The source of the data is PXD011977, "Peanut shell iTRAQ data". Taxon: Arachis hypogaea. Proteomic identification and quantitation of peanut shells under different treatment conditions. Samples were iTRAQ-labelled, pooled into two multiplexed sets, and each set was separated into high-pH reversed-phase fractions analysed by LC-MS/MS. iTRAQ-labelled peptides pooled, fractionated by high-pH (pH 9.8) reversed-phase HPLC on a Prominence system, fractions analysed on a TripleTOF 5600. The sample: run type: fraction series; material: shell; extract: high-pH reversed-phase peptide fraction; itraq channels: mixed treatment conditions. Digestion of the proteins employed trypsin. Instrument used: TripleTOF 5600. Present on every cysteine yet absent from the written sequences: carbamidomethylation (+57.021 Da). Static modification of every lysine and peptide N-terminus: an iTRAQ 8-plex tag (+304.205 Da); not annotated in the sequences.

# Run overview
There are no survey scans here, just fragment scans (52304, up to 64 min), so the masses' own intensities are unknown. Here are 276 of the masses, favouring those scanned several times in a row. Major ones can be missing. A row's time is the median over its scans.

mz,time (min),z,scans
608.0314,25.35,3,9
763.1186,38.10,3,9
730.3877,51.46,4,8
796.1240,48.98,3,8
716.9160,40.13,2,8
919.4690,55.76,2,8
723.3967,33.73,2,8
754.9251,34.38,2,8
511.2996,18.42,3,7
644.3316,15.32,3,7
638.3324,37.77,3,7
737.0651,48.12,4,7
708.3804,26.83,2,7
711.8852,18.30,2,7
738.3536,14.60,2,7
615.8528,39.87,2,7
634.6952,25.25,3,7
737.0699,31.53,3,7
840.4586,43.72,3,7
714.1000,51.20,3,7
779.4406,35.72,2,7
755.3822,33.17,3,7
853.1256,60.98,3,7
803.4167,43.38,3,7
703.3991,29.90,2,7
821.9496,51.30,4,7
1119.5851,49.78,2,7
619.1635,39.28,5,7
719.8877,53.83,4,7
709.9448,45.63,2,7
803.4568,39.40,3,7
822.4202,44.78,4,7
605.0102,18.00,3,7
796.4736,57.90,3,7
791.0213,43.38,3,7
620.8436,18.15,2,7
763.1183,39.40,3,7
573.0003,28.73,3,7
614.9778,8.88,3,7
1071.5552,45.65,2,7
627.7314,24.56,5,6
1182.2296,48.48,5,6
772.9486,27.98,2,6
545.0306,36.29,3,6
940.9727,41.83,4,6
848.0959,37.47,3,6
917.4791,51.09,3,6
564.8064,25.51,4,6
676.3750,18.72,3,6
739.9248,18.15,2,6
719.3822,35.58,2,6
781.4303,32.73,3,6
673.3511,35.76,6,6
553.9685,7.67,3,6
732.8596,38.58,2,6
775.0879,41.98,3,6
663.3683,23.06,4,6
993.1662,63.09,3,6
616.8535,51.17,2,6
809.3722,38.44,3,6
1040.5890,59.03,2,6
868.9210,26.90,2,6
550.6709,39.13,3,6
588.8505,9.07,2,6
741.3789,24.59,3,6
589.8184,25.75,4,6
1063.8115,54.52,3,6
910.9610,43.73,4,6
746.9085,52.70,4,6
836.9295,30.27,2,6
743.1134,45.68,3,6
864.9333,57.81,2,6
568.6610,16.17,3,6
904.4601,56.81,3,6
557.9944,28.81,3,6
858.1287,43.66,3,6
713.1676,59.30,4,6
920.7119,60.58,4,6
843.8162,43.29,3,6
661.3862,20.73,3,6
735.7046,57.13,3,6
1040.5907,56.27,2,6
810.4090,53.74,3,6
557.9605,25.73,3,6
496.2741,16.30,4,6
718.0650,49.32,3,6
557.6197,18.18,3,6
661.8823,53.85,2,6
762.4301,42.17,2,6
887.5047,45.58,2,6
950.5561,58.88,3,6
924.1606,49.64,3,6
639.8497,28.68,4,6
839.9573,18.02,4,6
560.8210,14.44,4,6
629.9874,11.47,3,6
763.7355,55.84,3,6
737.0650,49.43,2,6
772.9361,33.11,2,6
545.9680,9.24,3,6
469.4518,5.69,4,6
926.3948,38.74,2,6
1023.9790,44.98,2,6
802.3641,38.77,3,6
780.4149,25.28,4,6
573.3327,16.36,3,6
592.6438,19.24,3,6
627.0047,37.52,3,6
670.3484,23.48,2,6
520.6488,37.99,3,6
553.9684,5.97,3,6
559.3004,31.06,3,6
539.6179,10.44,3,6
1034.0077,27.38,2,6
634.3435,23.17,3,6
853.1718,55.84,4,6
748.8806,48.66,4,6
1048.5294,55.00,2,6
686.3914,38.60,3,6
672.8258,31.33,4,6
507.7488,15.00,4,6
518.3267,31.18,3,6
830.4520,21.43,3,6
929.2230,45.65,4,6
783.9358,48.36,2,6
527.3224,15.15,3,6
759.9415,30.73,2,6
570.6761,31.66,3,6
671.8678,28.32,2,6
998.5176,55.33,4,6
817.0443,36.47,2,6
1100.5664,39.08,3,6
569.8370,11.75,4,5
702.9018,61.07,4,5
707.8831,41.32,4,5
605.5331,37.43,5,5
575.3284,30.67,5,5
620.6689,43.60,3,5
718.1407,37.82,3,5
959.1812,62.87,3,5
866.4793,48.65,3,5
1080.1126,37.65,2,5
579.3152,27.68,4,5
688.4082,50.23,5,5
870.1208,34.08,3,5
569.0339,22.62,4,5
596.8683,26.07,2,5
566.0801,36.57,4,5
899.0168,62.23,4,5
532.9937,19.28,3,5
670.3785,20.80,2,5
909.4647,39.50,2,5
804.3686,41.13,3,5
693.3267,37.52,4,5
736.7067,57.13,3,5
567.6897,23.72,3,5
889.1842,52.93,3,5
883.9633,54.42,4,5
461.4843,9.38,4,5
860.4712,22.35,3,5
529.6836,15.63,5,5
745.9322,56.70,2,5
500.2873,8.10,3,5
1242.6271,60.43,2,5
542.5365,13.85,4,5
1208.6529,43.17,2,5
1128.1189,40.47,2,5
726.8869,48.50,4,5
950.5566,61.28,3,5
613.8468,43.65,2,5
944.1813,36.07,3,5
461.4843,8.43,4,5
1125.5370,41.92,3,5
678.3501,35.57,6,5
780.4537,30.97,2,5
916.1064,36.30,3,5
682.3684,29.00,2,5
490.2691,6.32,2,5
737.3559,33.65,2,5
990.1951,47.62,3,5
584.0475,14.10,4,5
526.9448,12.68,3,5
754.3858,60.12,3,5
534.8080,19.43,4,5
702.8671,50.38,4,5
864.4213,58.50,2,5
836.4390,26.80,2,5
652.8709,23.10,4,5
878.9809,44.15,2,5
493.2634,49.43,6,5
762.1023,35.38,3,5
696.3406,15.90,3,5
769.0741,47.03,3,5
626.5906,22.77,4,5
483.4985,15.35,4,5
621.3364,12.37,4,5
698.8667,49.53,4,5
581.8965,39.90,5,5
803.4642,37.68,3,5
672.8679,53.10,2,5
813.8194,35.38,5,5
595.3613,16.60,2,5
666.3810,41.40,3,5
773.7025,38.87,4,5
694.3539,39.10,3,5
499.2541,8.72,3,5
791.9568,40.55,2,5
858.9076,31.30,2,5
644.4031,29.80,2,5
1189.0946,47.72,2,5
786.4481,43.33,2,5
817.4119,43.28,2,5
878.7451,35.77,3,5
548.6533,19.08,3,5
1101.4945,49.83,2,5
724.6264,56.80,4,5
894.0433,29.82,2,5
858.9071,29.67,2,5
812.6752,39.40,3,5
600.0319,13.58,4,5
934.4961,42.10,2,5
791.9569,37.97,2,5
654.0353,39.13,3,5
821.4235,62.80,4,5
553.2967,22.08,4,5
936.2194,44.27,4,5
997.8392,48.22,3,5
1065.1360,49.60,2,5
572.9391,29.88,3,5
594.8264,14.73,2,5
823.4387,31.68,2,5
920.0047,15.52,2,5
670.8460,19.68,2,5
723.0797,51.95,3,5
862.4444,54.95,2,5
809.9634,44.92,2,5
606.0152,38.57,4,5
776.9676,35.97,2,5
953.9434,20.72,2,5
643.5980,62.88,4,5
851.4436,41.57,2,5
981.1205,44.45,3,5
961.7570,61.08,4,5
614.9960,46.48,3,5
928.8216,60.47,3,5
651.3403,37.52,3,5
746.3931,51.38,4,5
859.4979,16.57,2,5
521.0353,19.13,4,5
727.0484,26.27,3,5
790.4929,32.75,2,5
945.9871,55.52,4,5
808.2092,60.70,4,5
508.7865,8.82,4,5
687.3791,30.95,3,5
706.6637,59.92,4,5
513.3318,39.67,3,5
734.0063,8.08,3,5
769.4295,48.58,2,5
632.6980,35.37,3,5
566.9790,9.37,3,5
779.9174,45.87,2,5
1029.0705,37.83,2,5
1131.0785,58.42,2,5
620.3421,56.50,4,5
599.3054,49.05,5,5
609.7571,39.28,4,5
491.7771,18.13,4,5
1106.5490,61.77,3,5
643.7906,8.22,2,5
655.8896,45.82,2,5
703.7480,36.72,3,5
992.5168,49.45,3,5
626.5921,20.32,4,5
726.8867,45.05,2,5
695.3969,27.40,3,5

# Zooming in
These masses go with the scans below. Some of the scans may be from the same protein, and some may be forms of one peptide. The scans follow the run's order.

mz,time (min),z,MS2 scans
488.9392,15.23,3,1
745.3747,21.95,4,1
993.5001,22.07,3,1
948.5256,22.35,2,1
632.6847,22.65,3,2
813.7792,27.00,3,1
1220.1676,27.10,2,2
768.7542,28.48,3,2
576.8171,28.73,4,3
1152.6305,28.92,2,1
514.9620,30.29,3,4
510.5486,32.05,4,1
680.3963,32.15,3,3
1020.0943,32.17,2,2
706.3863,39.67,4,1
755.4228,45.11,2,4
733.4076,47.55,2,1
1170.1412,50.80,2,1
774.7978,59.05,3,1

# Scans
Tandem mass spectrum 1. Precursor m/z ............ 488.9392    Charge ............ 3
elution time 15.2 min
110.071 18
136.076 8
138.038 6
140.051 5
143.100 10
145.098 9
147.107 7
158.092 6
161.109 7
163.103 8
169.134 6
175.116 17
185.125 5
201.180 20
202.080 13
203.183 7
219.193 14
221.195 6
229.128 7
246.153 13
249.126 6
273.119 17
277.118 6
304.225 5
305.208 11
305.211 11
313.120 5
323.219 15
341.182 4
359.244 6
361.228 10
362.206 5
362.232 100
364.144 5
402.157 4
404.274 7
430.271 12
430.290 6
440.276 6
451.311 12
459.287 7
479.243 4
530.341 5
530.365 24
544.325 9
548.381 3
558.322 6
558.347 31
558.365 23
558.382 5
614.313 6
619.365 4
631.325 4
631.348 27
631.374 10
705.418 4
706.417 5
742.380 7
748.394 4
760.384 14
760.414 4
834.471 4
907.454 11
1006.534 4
Fragment ions: y1 175.116 | y2 246.153 | y3 359.244 | y4 430.271 | y5 544.325 | y6 631.348 | y7 760.384 | y8 907.454 | y9 1006.534 | b1 362.232 | b2 459.287 | b3 558.347 | b4 705.418 | b5 834.471 | y1-NH3 158.092 | y2-NH3 229.128 | y6-NH3 614.313 | y7-H2O 742.380 | a3 530.365 | int. AI 185.125 | int. SN 202.080 | int. SNA 273.119 | int. FE 277.118 | int. ESNA 402.157 | tag ion 305.211
Peptide matches:
1) GPVFESNAIAR (high, 99%)

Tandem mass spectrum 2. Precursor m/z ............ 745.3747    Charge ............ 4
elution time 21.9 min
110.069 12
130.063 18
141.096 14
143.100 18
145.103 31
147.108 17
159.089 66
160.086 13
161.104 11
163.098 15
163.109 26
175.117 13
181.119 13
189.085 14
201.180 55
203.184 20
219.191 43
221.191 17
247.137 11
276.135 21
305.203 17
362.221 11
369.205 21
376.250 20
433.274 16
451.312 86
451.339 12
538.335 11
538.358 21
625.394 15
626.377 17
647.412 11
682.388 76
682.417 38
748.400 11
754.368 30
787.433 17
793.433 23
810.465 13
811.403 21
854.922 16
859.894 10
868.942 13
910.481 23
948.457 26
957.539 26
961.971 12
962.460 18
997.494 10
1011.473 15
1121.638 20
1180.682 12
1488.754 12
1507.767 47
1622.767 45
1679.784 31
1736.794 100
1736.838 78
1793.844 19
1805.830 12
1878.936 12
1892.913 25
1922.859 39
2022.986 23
Fragment ions: y1 451.312 | y2 538.358 | y3 625.394 | y5 810.465 | y6 957.539 | b2 433.274 | b12 1507.767 | b12++ 754.368 | b13 1622.767 | b14 1679.784 | b15 1736.794 | b16 1922.859 | b17++ 1011.473 | y5-NH3 793.433 | b5-NH3 787.433 | b15-H2O++ 859.894 | int. FGA 276.135 | Imm-W 159.089
Peptide matches:
1) GAQSRPEFGASDN(deam)GGWVFQGSSK (fairly high, 85%)
2) something unlisted (very low, 15%)

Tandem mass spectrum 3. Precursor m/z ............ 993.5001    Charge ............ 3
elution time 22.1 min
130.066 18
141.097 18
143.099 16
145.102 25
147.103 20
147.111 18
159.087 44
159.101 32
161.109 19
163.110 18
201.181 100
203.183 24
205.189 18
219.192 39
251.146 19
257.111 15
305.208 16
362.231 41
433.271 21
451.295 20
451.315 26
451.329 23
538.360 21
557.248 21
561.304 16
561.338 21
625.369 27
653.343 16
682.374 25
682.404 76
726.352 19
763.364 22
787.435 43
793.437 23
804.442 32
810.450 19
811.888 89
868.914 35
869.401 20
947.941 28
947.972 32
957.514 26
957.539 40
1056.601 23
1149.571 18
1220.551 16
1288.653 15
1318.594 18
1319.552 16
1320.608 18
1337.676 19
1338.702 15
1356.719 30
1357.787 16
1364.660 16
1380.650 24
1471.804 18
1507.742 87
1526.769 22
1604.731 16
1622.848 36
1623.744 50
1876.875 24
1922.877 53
Same neutral mass as scan 2, at another charge and at about the same time. Recurring here: scan 2's b2, b12, b16, y1, y2, y5 and y6.
Fragment ions: y1 451.315 | y2 538.360 | y4 682.404 | y5 810.450 | y6 957.539 | y7 1056.601 | y10 1356.719 | b1 362.231 | b2 433.271 | b3 561.338 | b10++ 653.343 | b12 1507.742 | b13++ 811.888 | b15++ 868.914 | b16 1922.877 | y5-NH3 793.437 | y10-H2O 1338.702 | b5-NH3 787.435 | b10-NH3 1288.653 | b13-H2O 1604.731
Peptide matches:
1) GAQSRPEFGASDN(deam)GGWVFQGSSK (high, 98%)

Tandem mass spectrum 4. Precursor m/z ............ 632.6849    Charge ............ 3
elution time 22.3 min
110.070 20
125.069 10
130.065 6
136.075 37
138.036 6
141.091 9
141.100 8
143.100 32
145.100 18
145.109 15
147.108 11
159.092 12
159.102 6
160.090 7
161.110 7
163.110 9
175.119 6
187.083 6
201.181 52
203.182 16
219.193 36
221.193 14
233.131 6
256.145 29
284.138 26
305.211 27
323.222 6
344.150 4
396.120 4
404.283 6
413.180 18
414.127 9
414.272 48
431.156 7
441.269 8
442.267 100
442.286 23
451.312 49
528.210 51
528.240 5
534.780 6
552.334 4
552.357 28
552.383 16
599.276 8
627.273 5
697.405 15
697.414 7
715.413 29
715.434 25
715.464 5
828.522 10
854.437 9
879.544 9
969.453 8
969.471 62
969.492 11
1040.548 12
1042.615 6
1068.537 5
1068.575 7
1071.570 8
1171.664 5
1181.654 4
Fragment ions: y1 451.312 | y2 552.357 | y3 715.434 | y4 828.522 | y6 1042.615 | y7 1171.664 | b1 442.267 | b4 854.437 | b5 969.471 | b6 1068.537 | b6++ 534.780 | y3-H2O 697.414 | a1 414.272 | a3 697.405 | a6 1040.548 | int. PW-CO 256.145 | int. PW 284.138 | int. PWE 413.180 | int. WED 431.156 | int. PWED 528.210 | int. PWEDV 627.273 | Imm-H 110.070 | Imm-Y 136.075 | Imm-W 159.092 | tag ion 305.211
Peptide matches:
1) HPWEDVLYTK (high, 99%)

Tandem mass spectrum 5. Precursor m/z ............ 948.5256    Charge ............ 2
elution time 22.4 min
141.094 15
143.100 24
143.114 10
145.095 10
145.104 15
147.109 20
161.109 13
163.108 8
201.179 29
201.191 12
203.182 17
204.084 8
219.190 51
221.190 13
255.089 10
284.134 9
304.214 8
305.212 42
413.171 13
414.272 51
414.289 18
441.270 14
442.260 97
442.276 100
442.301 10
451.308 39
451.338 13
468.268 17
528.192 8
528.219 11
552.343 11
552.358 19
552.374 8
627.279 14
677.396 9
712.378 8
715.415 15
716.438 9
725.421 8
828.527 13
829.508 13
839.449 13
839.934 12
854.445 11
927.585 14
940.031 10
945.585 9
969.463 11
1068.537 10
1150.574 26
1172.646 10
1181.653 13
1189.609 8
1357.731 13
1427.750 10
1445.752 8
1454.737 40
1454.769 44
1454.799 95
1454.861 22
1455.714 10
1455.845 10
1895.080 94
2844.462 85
The same neutral mass as scan 4, in a different charge state and at about the same time. Recurring here: that scan's b1, b4, b5, b6, y2 and y4.
Fragment ions: y2 552.358 | y4 828.527 | y5 927.585 | y8 1357.731 | y9 1454.769 | b1 442.276 | b4 854.445 | b5 969.463 | b6 1068.537 | b9 1445.752 | b9-H2O 1427.750 | a1 414.272 | prec-NH3++ 940.031 | int. PWEDV 627.279 | tag ion 305.212
Peptide matches:
1) HPWEDVLYTK (high, 99%)

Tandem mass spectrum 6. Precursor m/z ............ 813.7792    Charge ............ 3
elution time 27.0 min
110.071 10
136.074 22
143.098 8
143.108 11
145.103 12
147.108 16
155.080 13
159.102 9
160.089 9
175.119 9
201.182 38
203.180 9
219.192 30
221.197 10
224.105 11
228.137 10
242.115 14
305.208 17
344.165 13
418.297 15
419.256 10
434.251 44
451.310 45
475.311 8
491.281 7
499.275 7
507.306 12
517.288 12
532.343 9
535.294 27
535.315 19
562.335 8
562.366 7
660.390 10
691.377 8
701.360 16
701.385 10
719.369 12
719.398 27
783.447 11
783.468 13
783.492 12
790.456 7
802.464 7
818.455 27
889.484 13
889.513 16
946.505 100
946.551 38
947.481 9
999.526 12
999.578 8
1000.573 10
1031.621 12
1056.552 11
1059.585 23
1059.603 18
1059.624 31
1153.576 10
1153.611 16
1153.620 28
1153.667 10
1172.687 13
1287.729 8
Fragment ions: y1 451.310 | y4 783.468 | y6 999.526 | y7 1056.552 | y8 1153.611 | b1 434.251 | b2 535.294 | b4 719.398 | b5 818.455 | b6 889.484 | b7 946.505 | b8 1059.603 | b9 1172.687 | y2-NH3 562.335 | b2-H2O 517.288 | b4-H2O 701.385 | a2 507.306 | a5 790.456 | tag ion 305.208
Peptide matches:
1) ETPSVAGIINPGSEGFQK (high, 99%)

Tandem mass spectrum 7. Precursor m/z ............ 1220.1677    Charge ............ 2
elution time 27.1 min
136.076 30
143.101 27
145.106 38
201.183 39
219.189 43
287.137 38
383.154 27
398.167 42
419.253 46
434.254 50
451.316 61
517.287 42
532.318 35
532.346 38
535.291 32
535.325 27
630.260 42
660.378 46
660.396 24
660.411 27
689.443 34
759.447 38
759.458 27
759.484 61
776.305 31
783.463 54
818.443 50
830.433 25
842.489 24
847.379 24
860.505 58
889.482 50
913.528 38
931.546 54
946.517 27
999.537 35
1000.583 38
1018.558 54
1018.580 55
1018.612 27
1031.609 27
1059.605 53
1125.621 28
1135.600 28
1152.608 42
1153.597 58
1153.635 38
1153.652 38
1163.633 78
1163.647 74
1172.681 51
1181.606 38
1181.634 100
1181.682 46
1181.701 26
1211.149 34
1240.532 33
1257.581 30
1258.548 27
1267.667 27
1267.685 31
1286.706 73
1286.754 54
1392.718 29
The same neutral mass as scan 6, at another charge and at about the same time. Shared peaks include scan 6's b6, b7, b8, b9, y1, y4, y6 and y8.
Fragment ions: y1 451.316 | y4 783.463 | y6 999.537 | y8 1153.597 | y9 1267.667 | b1 434.254 | b5 818.443 | b6 889.482 | b7 946.517 | b8 1059.605 | b9 1172.681 | b10 1286.706 | y8-H2O 1135.600 | b2-H2O 517.287 | prec-H2O++ 1211.149
Peptide matches:
1) ETPSVAGIINPGSEGFQK (high, 99%)

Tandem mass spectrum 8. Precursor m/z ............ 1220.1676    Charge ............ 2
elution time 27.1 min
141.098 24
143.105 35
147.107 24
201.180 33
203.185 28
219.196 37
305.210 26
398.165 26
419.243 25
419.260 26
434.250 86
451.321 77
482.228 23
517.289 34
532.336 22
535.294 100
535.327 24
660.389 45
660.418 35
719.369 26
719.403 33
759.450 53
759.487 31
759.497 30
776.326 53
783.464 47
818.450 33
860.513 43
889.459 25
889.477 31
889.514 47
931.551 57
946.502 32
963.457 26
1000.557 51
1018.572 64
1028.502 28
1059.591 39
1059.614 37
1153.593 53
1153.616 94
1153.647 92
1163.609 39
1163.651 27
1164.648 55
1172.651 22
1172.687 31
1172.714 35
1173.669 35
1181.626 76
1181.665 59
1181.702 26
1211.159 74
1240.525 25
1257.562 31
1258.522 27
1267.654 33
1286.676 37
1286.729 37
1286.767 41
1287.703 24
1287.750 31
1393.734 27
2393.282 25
The same precursor as scan 7 and at about the same time. The peaks in common include that scan's b7, b8, b9, b10, y1, y4, y8 and y9.
Fragment ions: y1 451.321 | y4 783.464 | y8 1153.616 | y9 1267.654 | b1 434.250 | b2 535.294 | b5 818.450 | b6 889.477 | b7 946.502 | b8 1059.591 | b9 1172.687 | b10 1286.729 | b2-H2O 517.289 | prec-H2O++ 1211.159 | tag ion 305.210
Peptide matches:
1) ETPSVAGIINPGSEGFQK (high, 99%)

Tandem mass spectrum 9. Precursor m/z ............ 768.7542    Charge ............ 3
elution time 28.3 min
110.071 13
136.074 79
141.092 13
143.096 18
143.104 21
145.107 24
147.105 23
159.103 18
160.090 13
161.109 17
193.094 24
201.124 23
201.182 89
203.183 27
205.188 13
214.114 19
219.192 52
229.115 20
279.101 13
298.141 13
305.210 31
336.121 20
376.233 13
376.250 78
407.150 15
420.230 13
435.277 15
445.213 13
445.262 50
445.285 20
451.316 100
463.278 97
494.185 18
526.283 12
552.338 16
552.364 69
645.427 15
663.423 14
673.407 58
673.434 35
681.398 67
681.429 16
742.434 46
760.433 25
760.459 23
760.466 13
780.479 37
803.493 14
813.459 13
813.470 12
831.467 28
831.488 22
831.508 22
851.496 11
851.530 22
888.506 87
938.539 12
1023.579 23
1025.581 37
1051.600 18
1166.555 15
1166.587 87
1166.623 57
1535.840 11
Fragment ions: y1 451.316 | y2 552.364 | y3 681.398 | y4 780.479 | y5 851.530 | y6 938.539 | y7 1025.581 | b1 376.250 | b2 463.278 | b4 673.407 | b5 760.459 | b6 831.488 | b7 888.506 | b9 1166.587 | b5-H2O 742.434 | b6-H2O 813.470 | a6 803.493 | int. LS 201.124 | int. GYD 336.121 | Imm-Y 136.074 | tag ion 305.210
Peptide matches:
1) ASPLSAGYDLSSAVETK (high, 99%)

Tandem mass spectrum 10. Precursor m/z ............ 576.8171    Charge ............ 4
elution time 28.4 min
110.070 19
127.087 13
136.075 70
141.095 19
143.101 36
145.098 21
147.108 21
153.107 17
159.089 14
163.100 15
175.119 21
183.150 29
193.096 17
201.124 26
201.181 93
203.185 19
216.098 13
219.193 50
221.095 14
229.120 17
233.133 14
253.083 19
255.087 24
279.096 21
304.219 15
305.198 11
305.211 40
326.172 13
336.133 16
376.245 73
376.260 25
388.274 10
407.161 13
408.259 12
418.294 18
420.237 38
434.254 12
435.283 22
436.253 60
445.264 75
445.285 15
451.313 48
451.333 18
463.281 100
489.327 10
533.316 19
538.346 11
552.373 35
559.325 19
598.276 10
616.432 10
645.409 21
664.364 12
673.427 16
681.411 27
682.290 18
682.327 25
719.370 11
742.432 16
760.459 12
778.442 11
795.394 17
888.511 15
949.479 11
Same neutral mass as scan 9, at another charge and at about the same time. The peaks in common include that scan's b1, b2, b5, b7, y1, y2 and y3.
Fragment ions: y1 451.313 | y2 552.373 | y3 681.411 | b1 376.245 | b2 463.281 | b4 673.427 | b5 760.459 | b7 888.511 | b2-H2O 445.264 | b5-H2O 742.432 | a2 435.283 | int. SAG 216.098 | Imm-Y 136.075 | tag ion 305.211
Peptide matches:
1) ASPLSAGYDLSSAVETK (high, 99%)

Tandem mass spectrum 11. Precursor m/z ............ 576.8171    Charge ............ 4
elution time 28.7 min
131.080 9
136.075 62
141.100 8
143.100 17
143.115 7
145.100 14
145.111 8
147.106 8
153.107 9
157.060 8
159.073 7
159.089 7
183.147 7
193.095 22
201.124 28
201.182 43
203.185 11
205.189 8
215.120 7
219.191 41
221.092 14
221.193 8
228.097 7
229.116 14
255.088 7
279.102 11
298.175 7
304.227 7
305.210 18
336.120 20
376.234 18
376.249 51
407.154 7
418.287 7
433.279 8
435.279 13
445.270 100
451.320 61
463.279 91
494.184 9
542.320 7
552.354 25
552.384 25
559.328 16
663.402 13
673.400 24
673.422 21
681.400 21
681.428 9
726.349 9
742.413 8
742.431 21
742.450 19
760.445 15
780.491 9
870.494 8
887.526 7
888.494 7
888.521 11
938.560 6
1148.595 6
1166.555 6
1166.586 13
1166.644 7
Same precursor as scan 10 and at about the same time. The peaks in common include scan 10's b1, b2, b4, b5, b7, y1 and y3.
Fragment ions: y1 451.320 | y3 681.400 | y4 780.491 | y6 938.560 | b1 376.249 | b2 463.279 | b4 673.422 | b5 760.445 | b7 888.521 | b9 1166.586 | y3-H2O 663.402 | b2-H2O 445.270 | b3-H2O 542.320 | b5-H2O 742.431 | b7-H2O 870.494 | b9-H2O 1148.595 | a2 435.279 | int. GY-CO 193.095 | int. LS 201.124 | int. GY 221.092 | int. SPL 298.175 | int. GYD 336.120 | int. AGYD 407.154 | Imm-Y 136.075 | tag ion 305.210
Peptide matches:
1) ASPLSAGYDLSSAVETK (high, 99%)

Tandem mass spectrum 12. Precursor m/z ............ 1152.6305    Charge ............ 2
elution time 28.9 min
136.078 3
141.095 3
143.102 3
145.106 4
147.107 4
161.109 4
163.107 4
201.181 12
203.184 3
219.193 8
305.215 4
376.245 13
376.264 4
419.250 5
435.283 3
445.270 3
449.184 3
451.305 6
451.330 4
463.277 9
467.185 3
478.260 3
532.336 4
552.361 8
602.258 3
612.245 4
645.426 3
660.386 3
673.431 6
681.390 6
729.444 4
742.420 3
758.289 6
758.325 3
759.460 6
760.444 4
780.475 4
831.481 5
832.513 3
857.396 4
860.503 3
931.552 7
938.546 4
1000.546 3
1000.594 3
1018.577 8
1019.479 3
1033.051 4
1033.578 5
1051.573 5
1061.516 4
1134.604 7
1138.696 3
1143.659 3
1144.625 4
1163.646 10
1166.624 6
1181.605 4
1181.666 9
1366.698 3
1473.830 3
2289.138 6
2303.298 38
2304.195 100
Same neutral mass as scan 9, at another charge. Shared peaks include scan 9's b1, b2, b5, b6, y2, y3, y4 and y6.
Fragment ions: y2 552.361 | y3 681.390 | y4 780.475 | y6 938.546 | b1 376.245 | b2 463.277 | b4 673.431 | b5 760.444 | b6 831.481 | b8 1051.573 | b11 1366.698 | b2-H2O 445.270 | b5-H2O 742.420 | b8-H2O 1033.578 | a2 435.283 | a3 532.336 | Imm-Y 136.078
Peptide matches:
1) ASPLSAGYDLSSAVETK (high, 99%)

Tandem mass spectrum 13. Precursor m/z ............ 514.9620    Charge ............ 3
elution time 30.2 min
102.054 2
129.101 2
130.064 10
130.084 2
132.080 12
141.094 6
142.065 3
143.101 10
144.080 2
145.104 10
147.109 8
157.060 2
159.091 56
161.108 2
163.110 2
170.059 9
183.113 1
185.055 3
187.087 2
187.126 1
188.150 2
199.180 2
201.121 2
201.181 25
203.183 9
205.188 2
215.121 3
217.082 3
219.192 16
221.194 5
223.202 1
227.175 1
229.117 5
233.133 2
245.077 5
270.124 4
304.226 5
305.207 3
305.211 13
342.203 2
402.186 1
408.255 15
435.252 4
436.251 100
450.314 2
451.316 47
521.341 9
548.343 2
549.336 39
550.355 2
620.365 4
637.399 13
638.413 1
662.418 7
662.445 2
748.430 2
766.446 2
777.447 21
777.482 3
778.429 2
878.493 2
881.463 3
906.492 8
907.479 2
Fragment ions: y1 451.316 | y2 637.399 | y3 766.446 | y4 881.463 | b1 436.251 | b2 549.336 | b3 662.418 | b4 777.447 | b5 906.492 | y2-NH3 620.365 | y3-H2O 748.430 | a1 408.255 | a2 521.341 | a5 878.493 | int. IL-CO 199.180 | int. LD-CO 201.121 | int. DE-CO 217.082 | int. IL 227.175 | int. LD 229.117 | int. DE 245.077 | int. ILD 342.203 | Imm-E 102.054 | Imm-W 159.091 | tag ion 305.211
Peptide matches:
1) MILDEWK (high, 98%)

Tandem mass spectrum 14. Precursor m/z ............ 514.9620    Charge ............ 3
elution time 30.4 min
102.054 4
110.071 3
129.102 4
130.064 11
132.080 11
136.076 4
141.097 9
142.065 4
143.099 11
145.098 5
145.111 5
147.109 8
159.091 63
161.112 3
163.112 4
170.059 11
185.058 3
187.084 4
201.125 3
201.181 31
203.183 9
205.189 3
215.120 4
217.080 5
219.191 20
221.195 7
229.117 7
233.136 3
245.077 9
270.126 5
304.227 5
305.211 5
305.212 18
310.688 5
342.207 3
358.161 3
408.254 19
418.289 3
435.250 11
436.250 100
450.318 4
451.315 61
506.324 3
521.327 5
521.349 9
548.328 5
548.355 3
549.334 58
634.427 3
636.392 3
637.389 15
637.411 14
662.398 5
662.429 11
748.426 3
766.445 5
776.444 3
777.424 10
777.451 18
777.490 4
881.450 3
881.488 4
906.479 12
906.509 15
The same precursor as scan 13 and at about the same time. Recurring here: that scan's b2, b3, b4, b5, y1, y2, y3 and y4.
Fragment ions: y1 451.315 | y2 637.389 | y3 766.445 | y4 881.450 | b1 436.250 | b2 549.334 | b3 662.429 | b4 777.451 | b5 906.479 | y2-NH3++ 310.688 | y3-H2O 748.426 | a1 408.254 | a2 521.349 | a3 634.427 | int. DE-CO 217.080 | int. LD 229.117 | int. DE 245.077 | int. LDE 358.161 | Imm-E 102.054 | Imm-W 159.091 | tag ion 305.211
Peptide matches:
1) MILDEWK (high, 99%)

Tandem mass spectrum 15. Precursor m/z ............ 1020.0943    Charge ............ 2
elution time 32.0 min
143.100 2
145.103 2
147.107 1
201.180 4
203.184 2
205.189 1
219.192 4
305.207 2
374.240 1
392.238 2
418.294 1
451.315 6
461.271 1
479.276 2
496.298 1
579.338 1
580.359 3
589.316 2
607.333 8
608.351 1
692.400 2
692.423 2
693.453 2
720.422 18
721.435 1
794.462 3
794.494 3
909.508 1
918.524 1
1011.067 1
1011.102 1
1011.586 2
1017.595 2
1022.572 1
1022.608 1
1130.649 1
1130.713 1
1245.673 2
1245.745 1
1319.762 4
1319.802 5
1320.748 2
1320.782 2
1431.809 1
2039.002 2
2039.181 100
Fragment ions: y1 451.315 | y2 580.359 | y3 693.453 | y4 794.494 | y5 909.508 | y6 1022.608 | y9 1319.762 | b1 392.238 | b2 479.276 | b3 607.333 | b4 720.422 | b6 918.524 | b7 1017.595 | b2-H2O 461.271 | b3-H2O 589.316 | a3 579.338 | a4 692.423 | prec-H2O++ 1011.102 | prec-NH3++ 1011.586 | prec 2039.181
Peptide matches:
1) SSQLPTVLDTLEK (high, 99%)

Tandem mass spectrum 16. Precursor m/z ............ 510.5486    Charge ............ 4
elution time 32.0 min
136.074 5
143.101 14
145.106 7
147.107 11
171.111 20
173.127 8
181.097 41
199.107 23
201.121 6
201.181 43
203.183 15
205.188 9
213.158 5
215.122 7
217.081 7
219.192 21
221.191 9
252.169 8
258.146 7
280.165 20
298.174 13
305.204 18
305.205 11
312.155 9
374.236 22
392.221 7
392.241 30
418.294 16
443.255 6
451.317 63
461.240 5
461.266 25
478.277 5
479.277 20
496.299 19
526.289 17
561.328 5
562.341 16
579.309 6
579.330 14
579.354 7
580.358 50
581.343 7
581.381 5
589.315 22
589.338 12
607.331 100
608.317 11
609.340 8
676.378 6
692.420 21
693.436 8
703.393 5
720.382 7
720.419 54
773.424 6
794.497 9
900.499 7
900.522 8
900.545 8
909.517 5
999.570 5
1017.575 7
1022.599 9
Same neutral mass as scan 15, at another charge and at about the same time. The peaks in common include scan 15's b3, b4, b7, y1, y2, y4, y5 and y6.
Fragment ions: y1 451.317 | y2 580.358 | y3 693.436 | y4 794.497 | y5 909.517 | y6 1022.599 | y7++ 561.328 | b1 392.241 | b2 479.277 | b3 607.331 | b4 720.419 | b7 1017.575 | y2-H2O 562.341 | b2-H2O 461.266 | b3-H2O 589.315 | b4-NH3 703.393 | b6-H2O 900.499 | b7-H2O 999.570 | a3 579.330 | a4 692.420 | int. PT-CO 171.111 | int. TV-CO 173.127 | int. PT-H2O 181.097 | int. PT 199.107 | int. TV 201.121 | int. VL 213.158 | int. DT 217.081 | int. PTV-H2O 280.165 | int. PTV 298.174 | int. PTVLD 526.289
Peptide matches:
1) SSQLPTVLDTLEK (high, 99%)

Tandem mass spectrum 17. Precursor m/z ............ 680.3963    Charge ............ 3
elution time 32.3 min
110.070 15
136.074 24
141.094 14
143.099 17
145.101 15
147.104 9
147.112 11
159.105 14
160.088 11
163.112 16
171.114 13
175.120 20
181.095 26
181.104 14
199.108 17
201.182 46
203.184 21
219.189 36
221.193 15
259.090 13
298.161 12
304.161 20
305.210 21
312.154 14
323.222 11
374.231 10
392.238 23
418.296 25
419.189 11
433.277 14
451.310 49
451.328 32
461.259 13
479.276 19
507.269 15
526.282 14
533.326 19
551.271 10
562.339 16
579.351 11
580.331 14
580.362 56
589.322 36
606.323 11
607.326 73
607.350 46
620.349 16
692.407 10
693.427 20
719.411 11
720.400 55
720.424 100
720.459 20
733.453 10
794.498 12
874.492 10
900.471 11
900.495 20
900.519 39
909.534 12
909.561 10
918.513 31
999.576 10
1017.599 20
Same neutral mass as scan 16, in a different charge state and at about the same time. Recurring here: that scan's b1, b2, b3, b4, y1, y2, y4 and y5.
Fragment ions: y1 451.310 | y2 580.362 | y4 794.498 | y5 909.534 | b1 392.238 | b2 479.276 | b3 607.326 | b4 720.424 | b6 918.513 | b7 1017.599 | b2-H2O 461.259 | b3-H2O 589.322 | b6-H2O 900.519 | b7-H2O 999.576 | a3 579.351 | tag ion 305.210
Peptide matches:
1) SSQLPTVLDTLEK (high, 99%)

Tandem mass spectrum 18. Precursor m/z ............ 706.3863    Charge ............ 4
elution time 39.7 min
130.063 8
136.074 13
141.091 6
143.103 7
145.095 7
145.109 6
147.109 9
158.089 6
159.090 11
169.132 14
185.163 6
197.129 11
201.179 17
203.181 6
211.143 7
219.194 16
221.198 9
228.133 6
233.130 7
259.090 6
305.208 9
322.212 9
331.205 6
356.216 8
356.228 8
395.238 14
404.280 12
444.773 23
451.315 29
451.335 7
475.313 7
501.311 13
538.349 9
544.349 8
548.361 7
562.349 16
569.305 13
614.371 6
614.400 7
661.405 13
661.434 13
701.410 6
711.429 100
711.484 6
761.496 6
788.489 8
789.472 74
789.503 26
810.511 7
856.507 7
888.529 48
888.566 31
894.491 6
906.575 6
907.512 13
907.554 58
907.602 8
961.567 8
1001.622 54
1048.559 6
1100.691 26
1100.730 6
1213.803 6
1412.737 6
Fragment ions: b5 894.491 | b8++ 569.305 | y1-NH3 158.089 | b7-H2O 1048.559
Peptide matches:
1) MHAHLTAAVVSNDPLFLQEVIGR (low, 60%)
2) CCPFSPSESRIKQVSK (very low, 5%)
3) something unlisted (very low, 35%)
More than one peptide fits the precursor and some of the fragments.

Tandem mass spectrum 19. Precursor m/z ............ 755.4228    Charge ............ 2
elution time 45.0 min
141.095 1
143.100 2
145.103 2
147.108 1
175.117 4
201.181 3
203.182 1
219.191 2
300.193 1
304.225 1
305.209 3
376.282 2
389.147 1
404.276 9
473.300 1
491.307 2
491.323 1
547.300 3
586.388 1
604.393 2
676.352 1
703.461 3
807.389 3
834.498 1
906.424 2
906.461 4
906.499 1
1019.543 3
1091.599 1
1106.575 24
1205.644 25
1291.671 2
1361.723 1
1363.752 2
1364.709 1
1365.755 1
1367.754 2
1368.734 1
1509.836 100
Fragment ions: y1 175.117 | y4 547.300 | y5 676.352 | y6 807.389 | y7 906.461 | y8 1019.543 | y9 1106.575 | b1 404.276 | b2 491.307 | b3 604.393 | b4 703.461 | b5 834.498 | b7 1091.599 | b2-H2O 473.300 | b3-H2O 586.388 | b8-NH3 1205.644 | a1 376.282 | prec 1509.836 | int. MEQ 389.147 | tag ion 305.209
Peptide matches:
1) VSIVMEQMLR (high, 99%)

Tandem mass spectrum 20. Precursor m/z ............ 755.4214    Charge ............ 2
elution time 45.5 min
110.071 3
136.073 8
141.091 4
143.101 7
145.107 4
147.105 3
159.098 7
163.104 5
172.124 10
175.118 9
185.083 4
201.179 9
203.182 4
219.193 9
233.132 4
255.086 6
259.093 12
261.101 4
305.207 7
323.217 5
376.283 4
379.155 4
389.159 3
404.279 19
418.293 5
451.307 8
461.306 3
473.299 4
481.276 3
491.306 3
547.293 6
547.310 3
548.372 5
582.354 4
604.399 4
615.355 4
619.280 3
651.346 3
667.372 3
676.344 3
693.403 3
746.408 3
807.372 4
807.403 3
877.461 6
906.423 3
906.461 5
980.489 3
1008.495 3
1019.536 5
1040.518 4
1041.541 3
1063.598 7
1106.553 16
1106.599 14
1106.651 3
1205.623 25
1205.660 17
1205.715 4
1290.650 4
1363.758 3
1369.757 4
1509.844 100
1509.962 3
The same precursor as scan 19. The peaks in common include that scan's b3, y1, y4, y5, y6, y7, y8 and y9.
Fragment ions: y1 175.118 | y4 547.310 | y5 676.344 | y6 807.372 | y7 906.461 | y8 1019.536 | y9 1106.553 | b1 404.279 | b2 491.306 | b3 604.399 | b2-H2O 473.299 | b8-NH3 1205.623 | a1 376.283 | prec-H2O++ 746.408 | prec 1509.844
Peptide matches:
1) VSIVMEQMLR (high, 99%)

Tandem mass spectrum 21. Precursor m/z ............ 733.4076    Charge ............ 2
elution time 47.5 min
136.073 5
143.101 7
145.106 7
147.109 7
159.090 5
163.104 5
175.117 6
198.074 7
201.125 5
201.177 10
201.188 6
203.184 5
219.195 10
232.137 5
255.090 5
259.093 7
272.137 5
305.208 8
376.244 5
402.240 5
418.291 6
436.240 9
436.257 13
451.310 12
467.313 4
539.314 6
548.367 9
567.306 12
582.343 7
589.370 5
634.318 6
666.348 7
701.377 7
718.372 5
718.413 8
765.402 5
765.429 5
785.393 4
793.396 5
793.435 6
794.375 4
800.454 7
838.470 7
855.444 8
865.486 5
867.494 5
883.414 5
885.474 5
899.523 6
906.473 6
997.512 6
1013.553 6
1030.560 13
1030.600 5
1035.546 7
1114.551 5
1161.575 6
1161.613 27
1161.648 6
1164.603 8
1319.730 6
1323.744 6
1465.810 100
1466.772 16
Fragment ions: y1 175.117 | y2 232.137 | y4 402.240 | y7 701.377 | y8 800.454 | y9 899.523 | y10 1030.560 | b1 436.257 | b3 666.348 | b4 765.429 | y3-NH3 272.137 | prec 1465.810 | tag ion 305.208
Peptide matches:
1) MMVVLGELGGR (fairly high, 90%)

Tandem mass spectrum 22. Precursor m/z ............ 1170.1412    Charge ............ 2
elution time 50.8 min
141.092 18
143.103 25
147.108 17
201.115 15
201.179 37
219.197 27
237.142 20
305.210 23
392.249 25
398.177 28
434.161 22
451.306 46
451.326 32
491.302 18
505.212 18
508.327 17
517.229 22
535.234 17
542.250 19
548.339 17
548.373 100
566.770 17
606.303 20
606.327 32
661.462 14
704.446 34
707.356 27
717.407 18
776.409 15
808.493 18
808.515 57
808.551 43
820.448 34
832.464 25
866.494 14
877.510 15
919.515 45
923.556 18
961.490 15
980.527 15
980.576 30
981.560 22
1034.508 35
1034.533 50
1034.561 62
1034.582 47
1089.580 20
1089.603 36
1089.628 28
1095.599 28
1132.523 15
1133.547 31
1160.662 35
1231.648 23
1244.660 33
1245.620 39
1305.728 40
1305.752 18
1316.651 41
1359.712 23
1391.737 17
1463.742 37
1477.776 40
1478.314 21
Fragment ions: y1 451.326 | y4 808.515 | y5 923.556 | y6 980.576 | y7 1095.599 | y9 1305.728 | b2 606.327 | b3 707.356 | b4 820.448 | b5 919.515 | b6 1034.533 | b8 1244.660 | b9 1359.712 | tag ion 305.210
Peptide matches:
1) WN(deam)TIVDPLN(deam)GDPFIK (high, 98%)

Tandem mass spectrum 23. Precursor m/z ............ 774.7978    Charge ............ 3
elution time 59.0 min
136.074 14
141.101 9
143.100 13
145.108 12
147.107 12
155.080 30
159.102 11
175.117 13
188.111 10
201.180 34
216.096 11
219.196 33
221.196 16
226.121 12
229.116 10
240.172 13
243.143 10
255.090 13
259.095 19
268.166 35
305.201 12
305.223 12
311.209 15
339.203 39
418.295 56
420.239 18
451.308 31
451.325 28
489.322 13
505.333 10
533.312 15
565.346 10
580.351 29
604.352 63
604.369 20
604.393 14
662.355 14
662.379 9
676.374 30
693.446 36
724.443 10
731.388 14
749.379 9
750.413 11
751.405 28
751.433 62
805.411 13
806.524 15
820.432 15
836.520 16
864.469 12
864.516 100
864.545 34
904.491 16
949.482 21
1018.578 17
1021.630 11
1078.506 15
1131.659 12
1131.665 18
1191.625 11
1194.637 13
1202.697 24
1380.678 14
Fragment ions: y1 451.325 | y2 580.351 | y3 693.446 | y4 806.524 | y6 1021.630 | b1 418.295 | b3 604.369 | b4 751.433 | b5 864.516 | b7 1018.578 | b8 1131.665 | b9 1202.697 | a5 836.520 | int. IPG 268.166 | int. PGLA 339.203
Peptide matches:
1) LADFIPGLAVSQLLEK (high, 99%)

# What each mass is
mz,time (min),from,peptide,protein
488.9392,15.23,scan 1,GPVFESNAIAR,Elongation factor 1-gamma (A0A445EF60)
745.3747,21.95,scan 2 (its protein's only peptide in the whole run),GAQSRPEFGASDN(deam)GGWVFQGSSK,Uncharacterized protein (A0A445BNG5) (rests on one peptide)
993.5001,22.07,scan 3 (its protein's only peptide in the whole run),GAQSRPEFGASDN(deam)GGWVFQGSSK,Uncharacterized protein (A0A445BNG5) (rests on one peptide)
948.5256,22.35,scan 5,HPWEDVLYTK,ATP citrate synthase (A0A445AWL1)
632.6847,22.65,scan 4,HPWEDVLYTK,ATP citrate synthase (A0A445AWL1)
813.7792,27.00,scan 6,ETPSVAGIINPGSEGFQK,ATP citrate synthase (A0A445AWL1)
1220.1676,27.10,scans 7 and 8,ETPSVAGIINPGSEGFQK,ATP citrate synthase (A0A445AWL1)
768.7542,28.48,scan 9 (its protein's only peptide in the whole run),ASPLSAGYDLSSAVETK,Deoxyuridine 5'-triphosphate nucleotidohydrolase (A0A445C6R4) (rests on one peptide)
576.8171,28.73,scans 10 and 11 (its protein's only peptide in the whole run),ASPLSAGYDLSSAVETK,Deoxyuridine 5'-triphosphate nucleotidohydrolase (A0A445C6R4) (rests on one peptide)
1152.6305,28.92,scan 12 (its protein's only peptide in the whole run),ASPLSAGYDLSSAVETK,Deoxyuridine 5'-triphosphate nucleotidohydrolase (A0A445C6R4) (rests on one peptide)
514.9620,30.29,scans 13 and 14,MILDEWK,Elongation factor 1-gamma (A0A445EF60)
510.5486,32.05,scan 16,SSQLPTVLDTLEK,Aldehyde dehydrogenase domain-containing protein (A0A445B037)
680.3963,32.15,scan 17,SSQLPTVLDTLEK,Aldehyde dehydrogenase domain-containing protein (A0A445B037)
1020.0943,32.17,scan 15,SSQLPTVLDTLEK,Aldehyde dehydrogenase domain-containing protein (A0A445B037)
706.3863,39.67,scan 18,MHAHLTAAVVSNDPLFLQEVIGR (uncertain),"Aldehyde dehydrogenase domain-containing protein (A0A445B037), if the peptide is right"
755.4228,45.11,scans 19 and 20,VSIVMEQMLR,Aldehyde dehydrogenase domain-containing protein (A0A445B037)
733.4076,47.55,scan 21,MMVVLGELGGR,ATP citrate synthase (A0A445AWL1)
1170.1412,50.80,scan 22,WN(deam)TIVDPLN(deam)GDPFIK,Aldehyde dehydrogenase domain-containing protein (A0A445B037)
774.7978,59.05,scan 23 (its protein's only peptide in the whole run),LADFIPGLAVSQLLEK,Coenzyme Q-binding protein COQ10 START domain-containing protein (A0A444XIV8) (rests on one peptide)

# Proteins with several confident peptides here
- Scans 1, 13 and 14: 2 peptides of Elongation factor 1-gamma (Ahy_A02g008663, A0A445EF60). These scans cover residues 62-72 and 274-280 of its 422 residues.
- Scans 4, 5, 6, 7, 8 and 21: 3 peptides of ATP citrate synthase (Ahy_B01g055527, A0A445AWL1). These scans cover residues 63-80, 252-262 and 626-635 of its 635 residues.
- Scans 15, 16, 17, 19, 20 and 22: 3 peptides of Aldehyde dehydrogenase domain-containing protein (Ahy_B01g056972, A0A445B037). These scans cover residues 64-78, 232-241 and 450-462 of its 552 residues. Scan 18 may belong here too.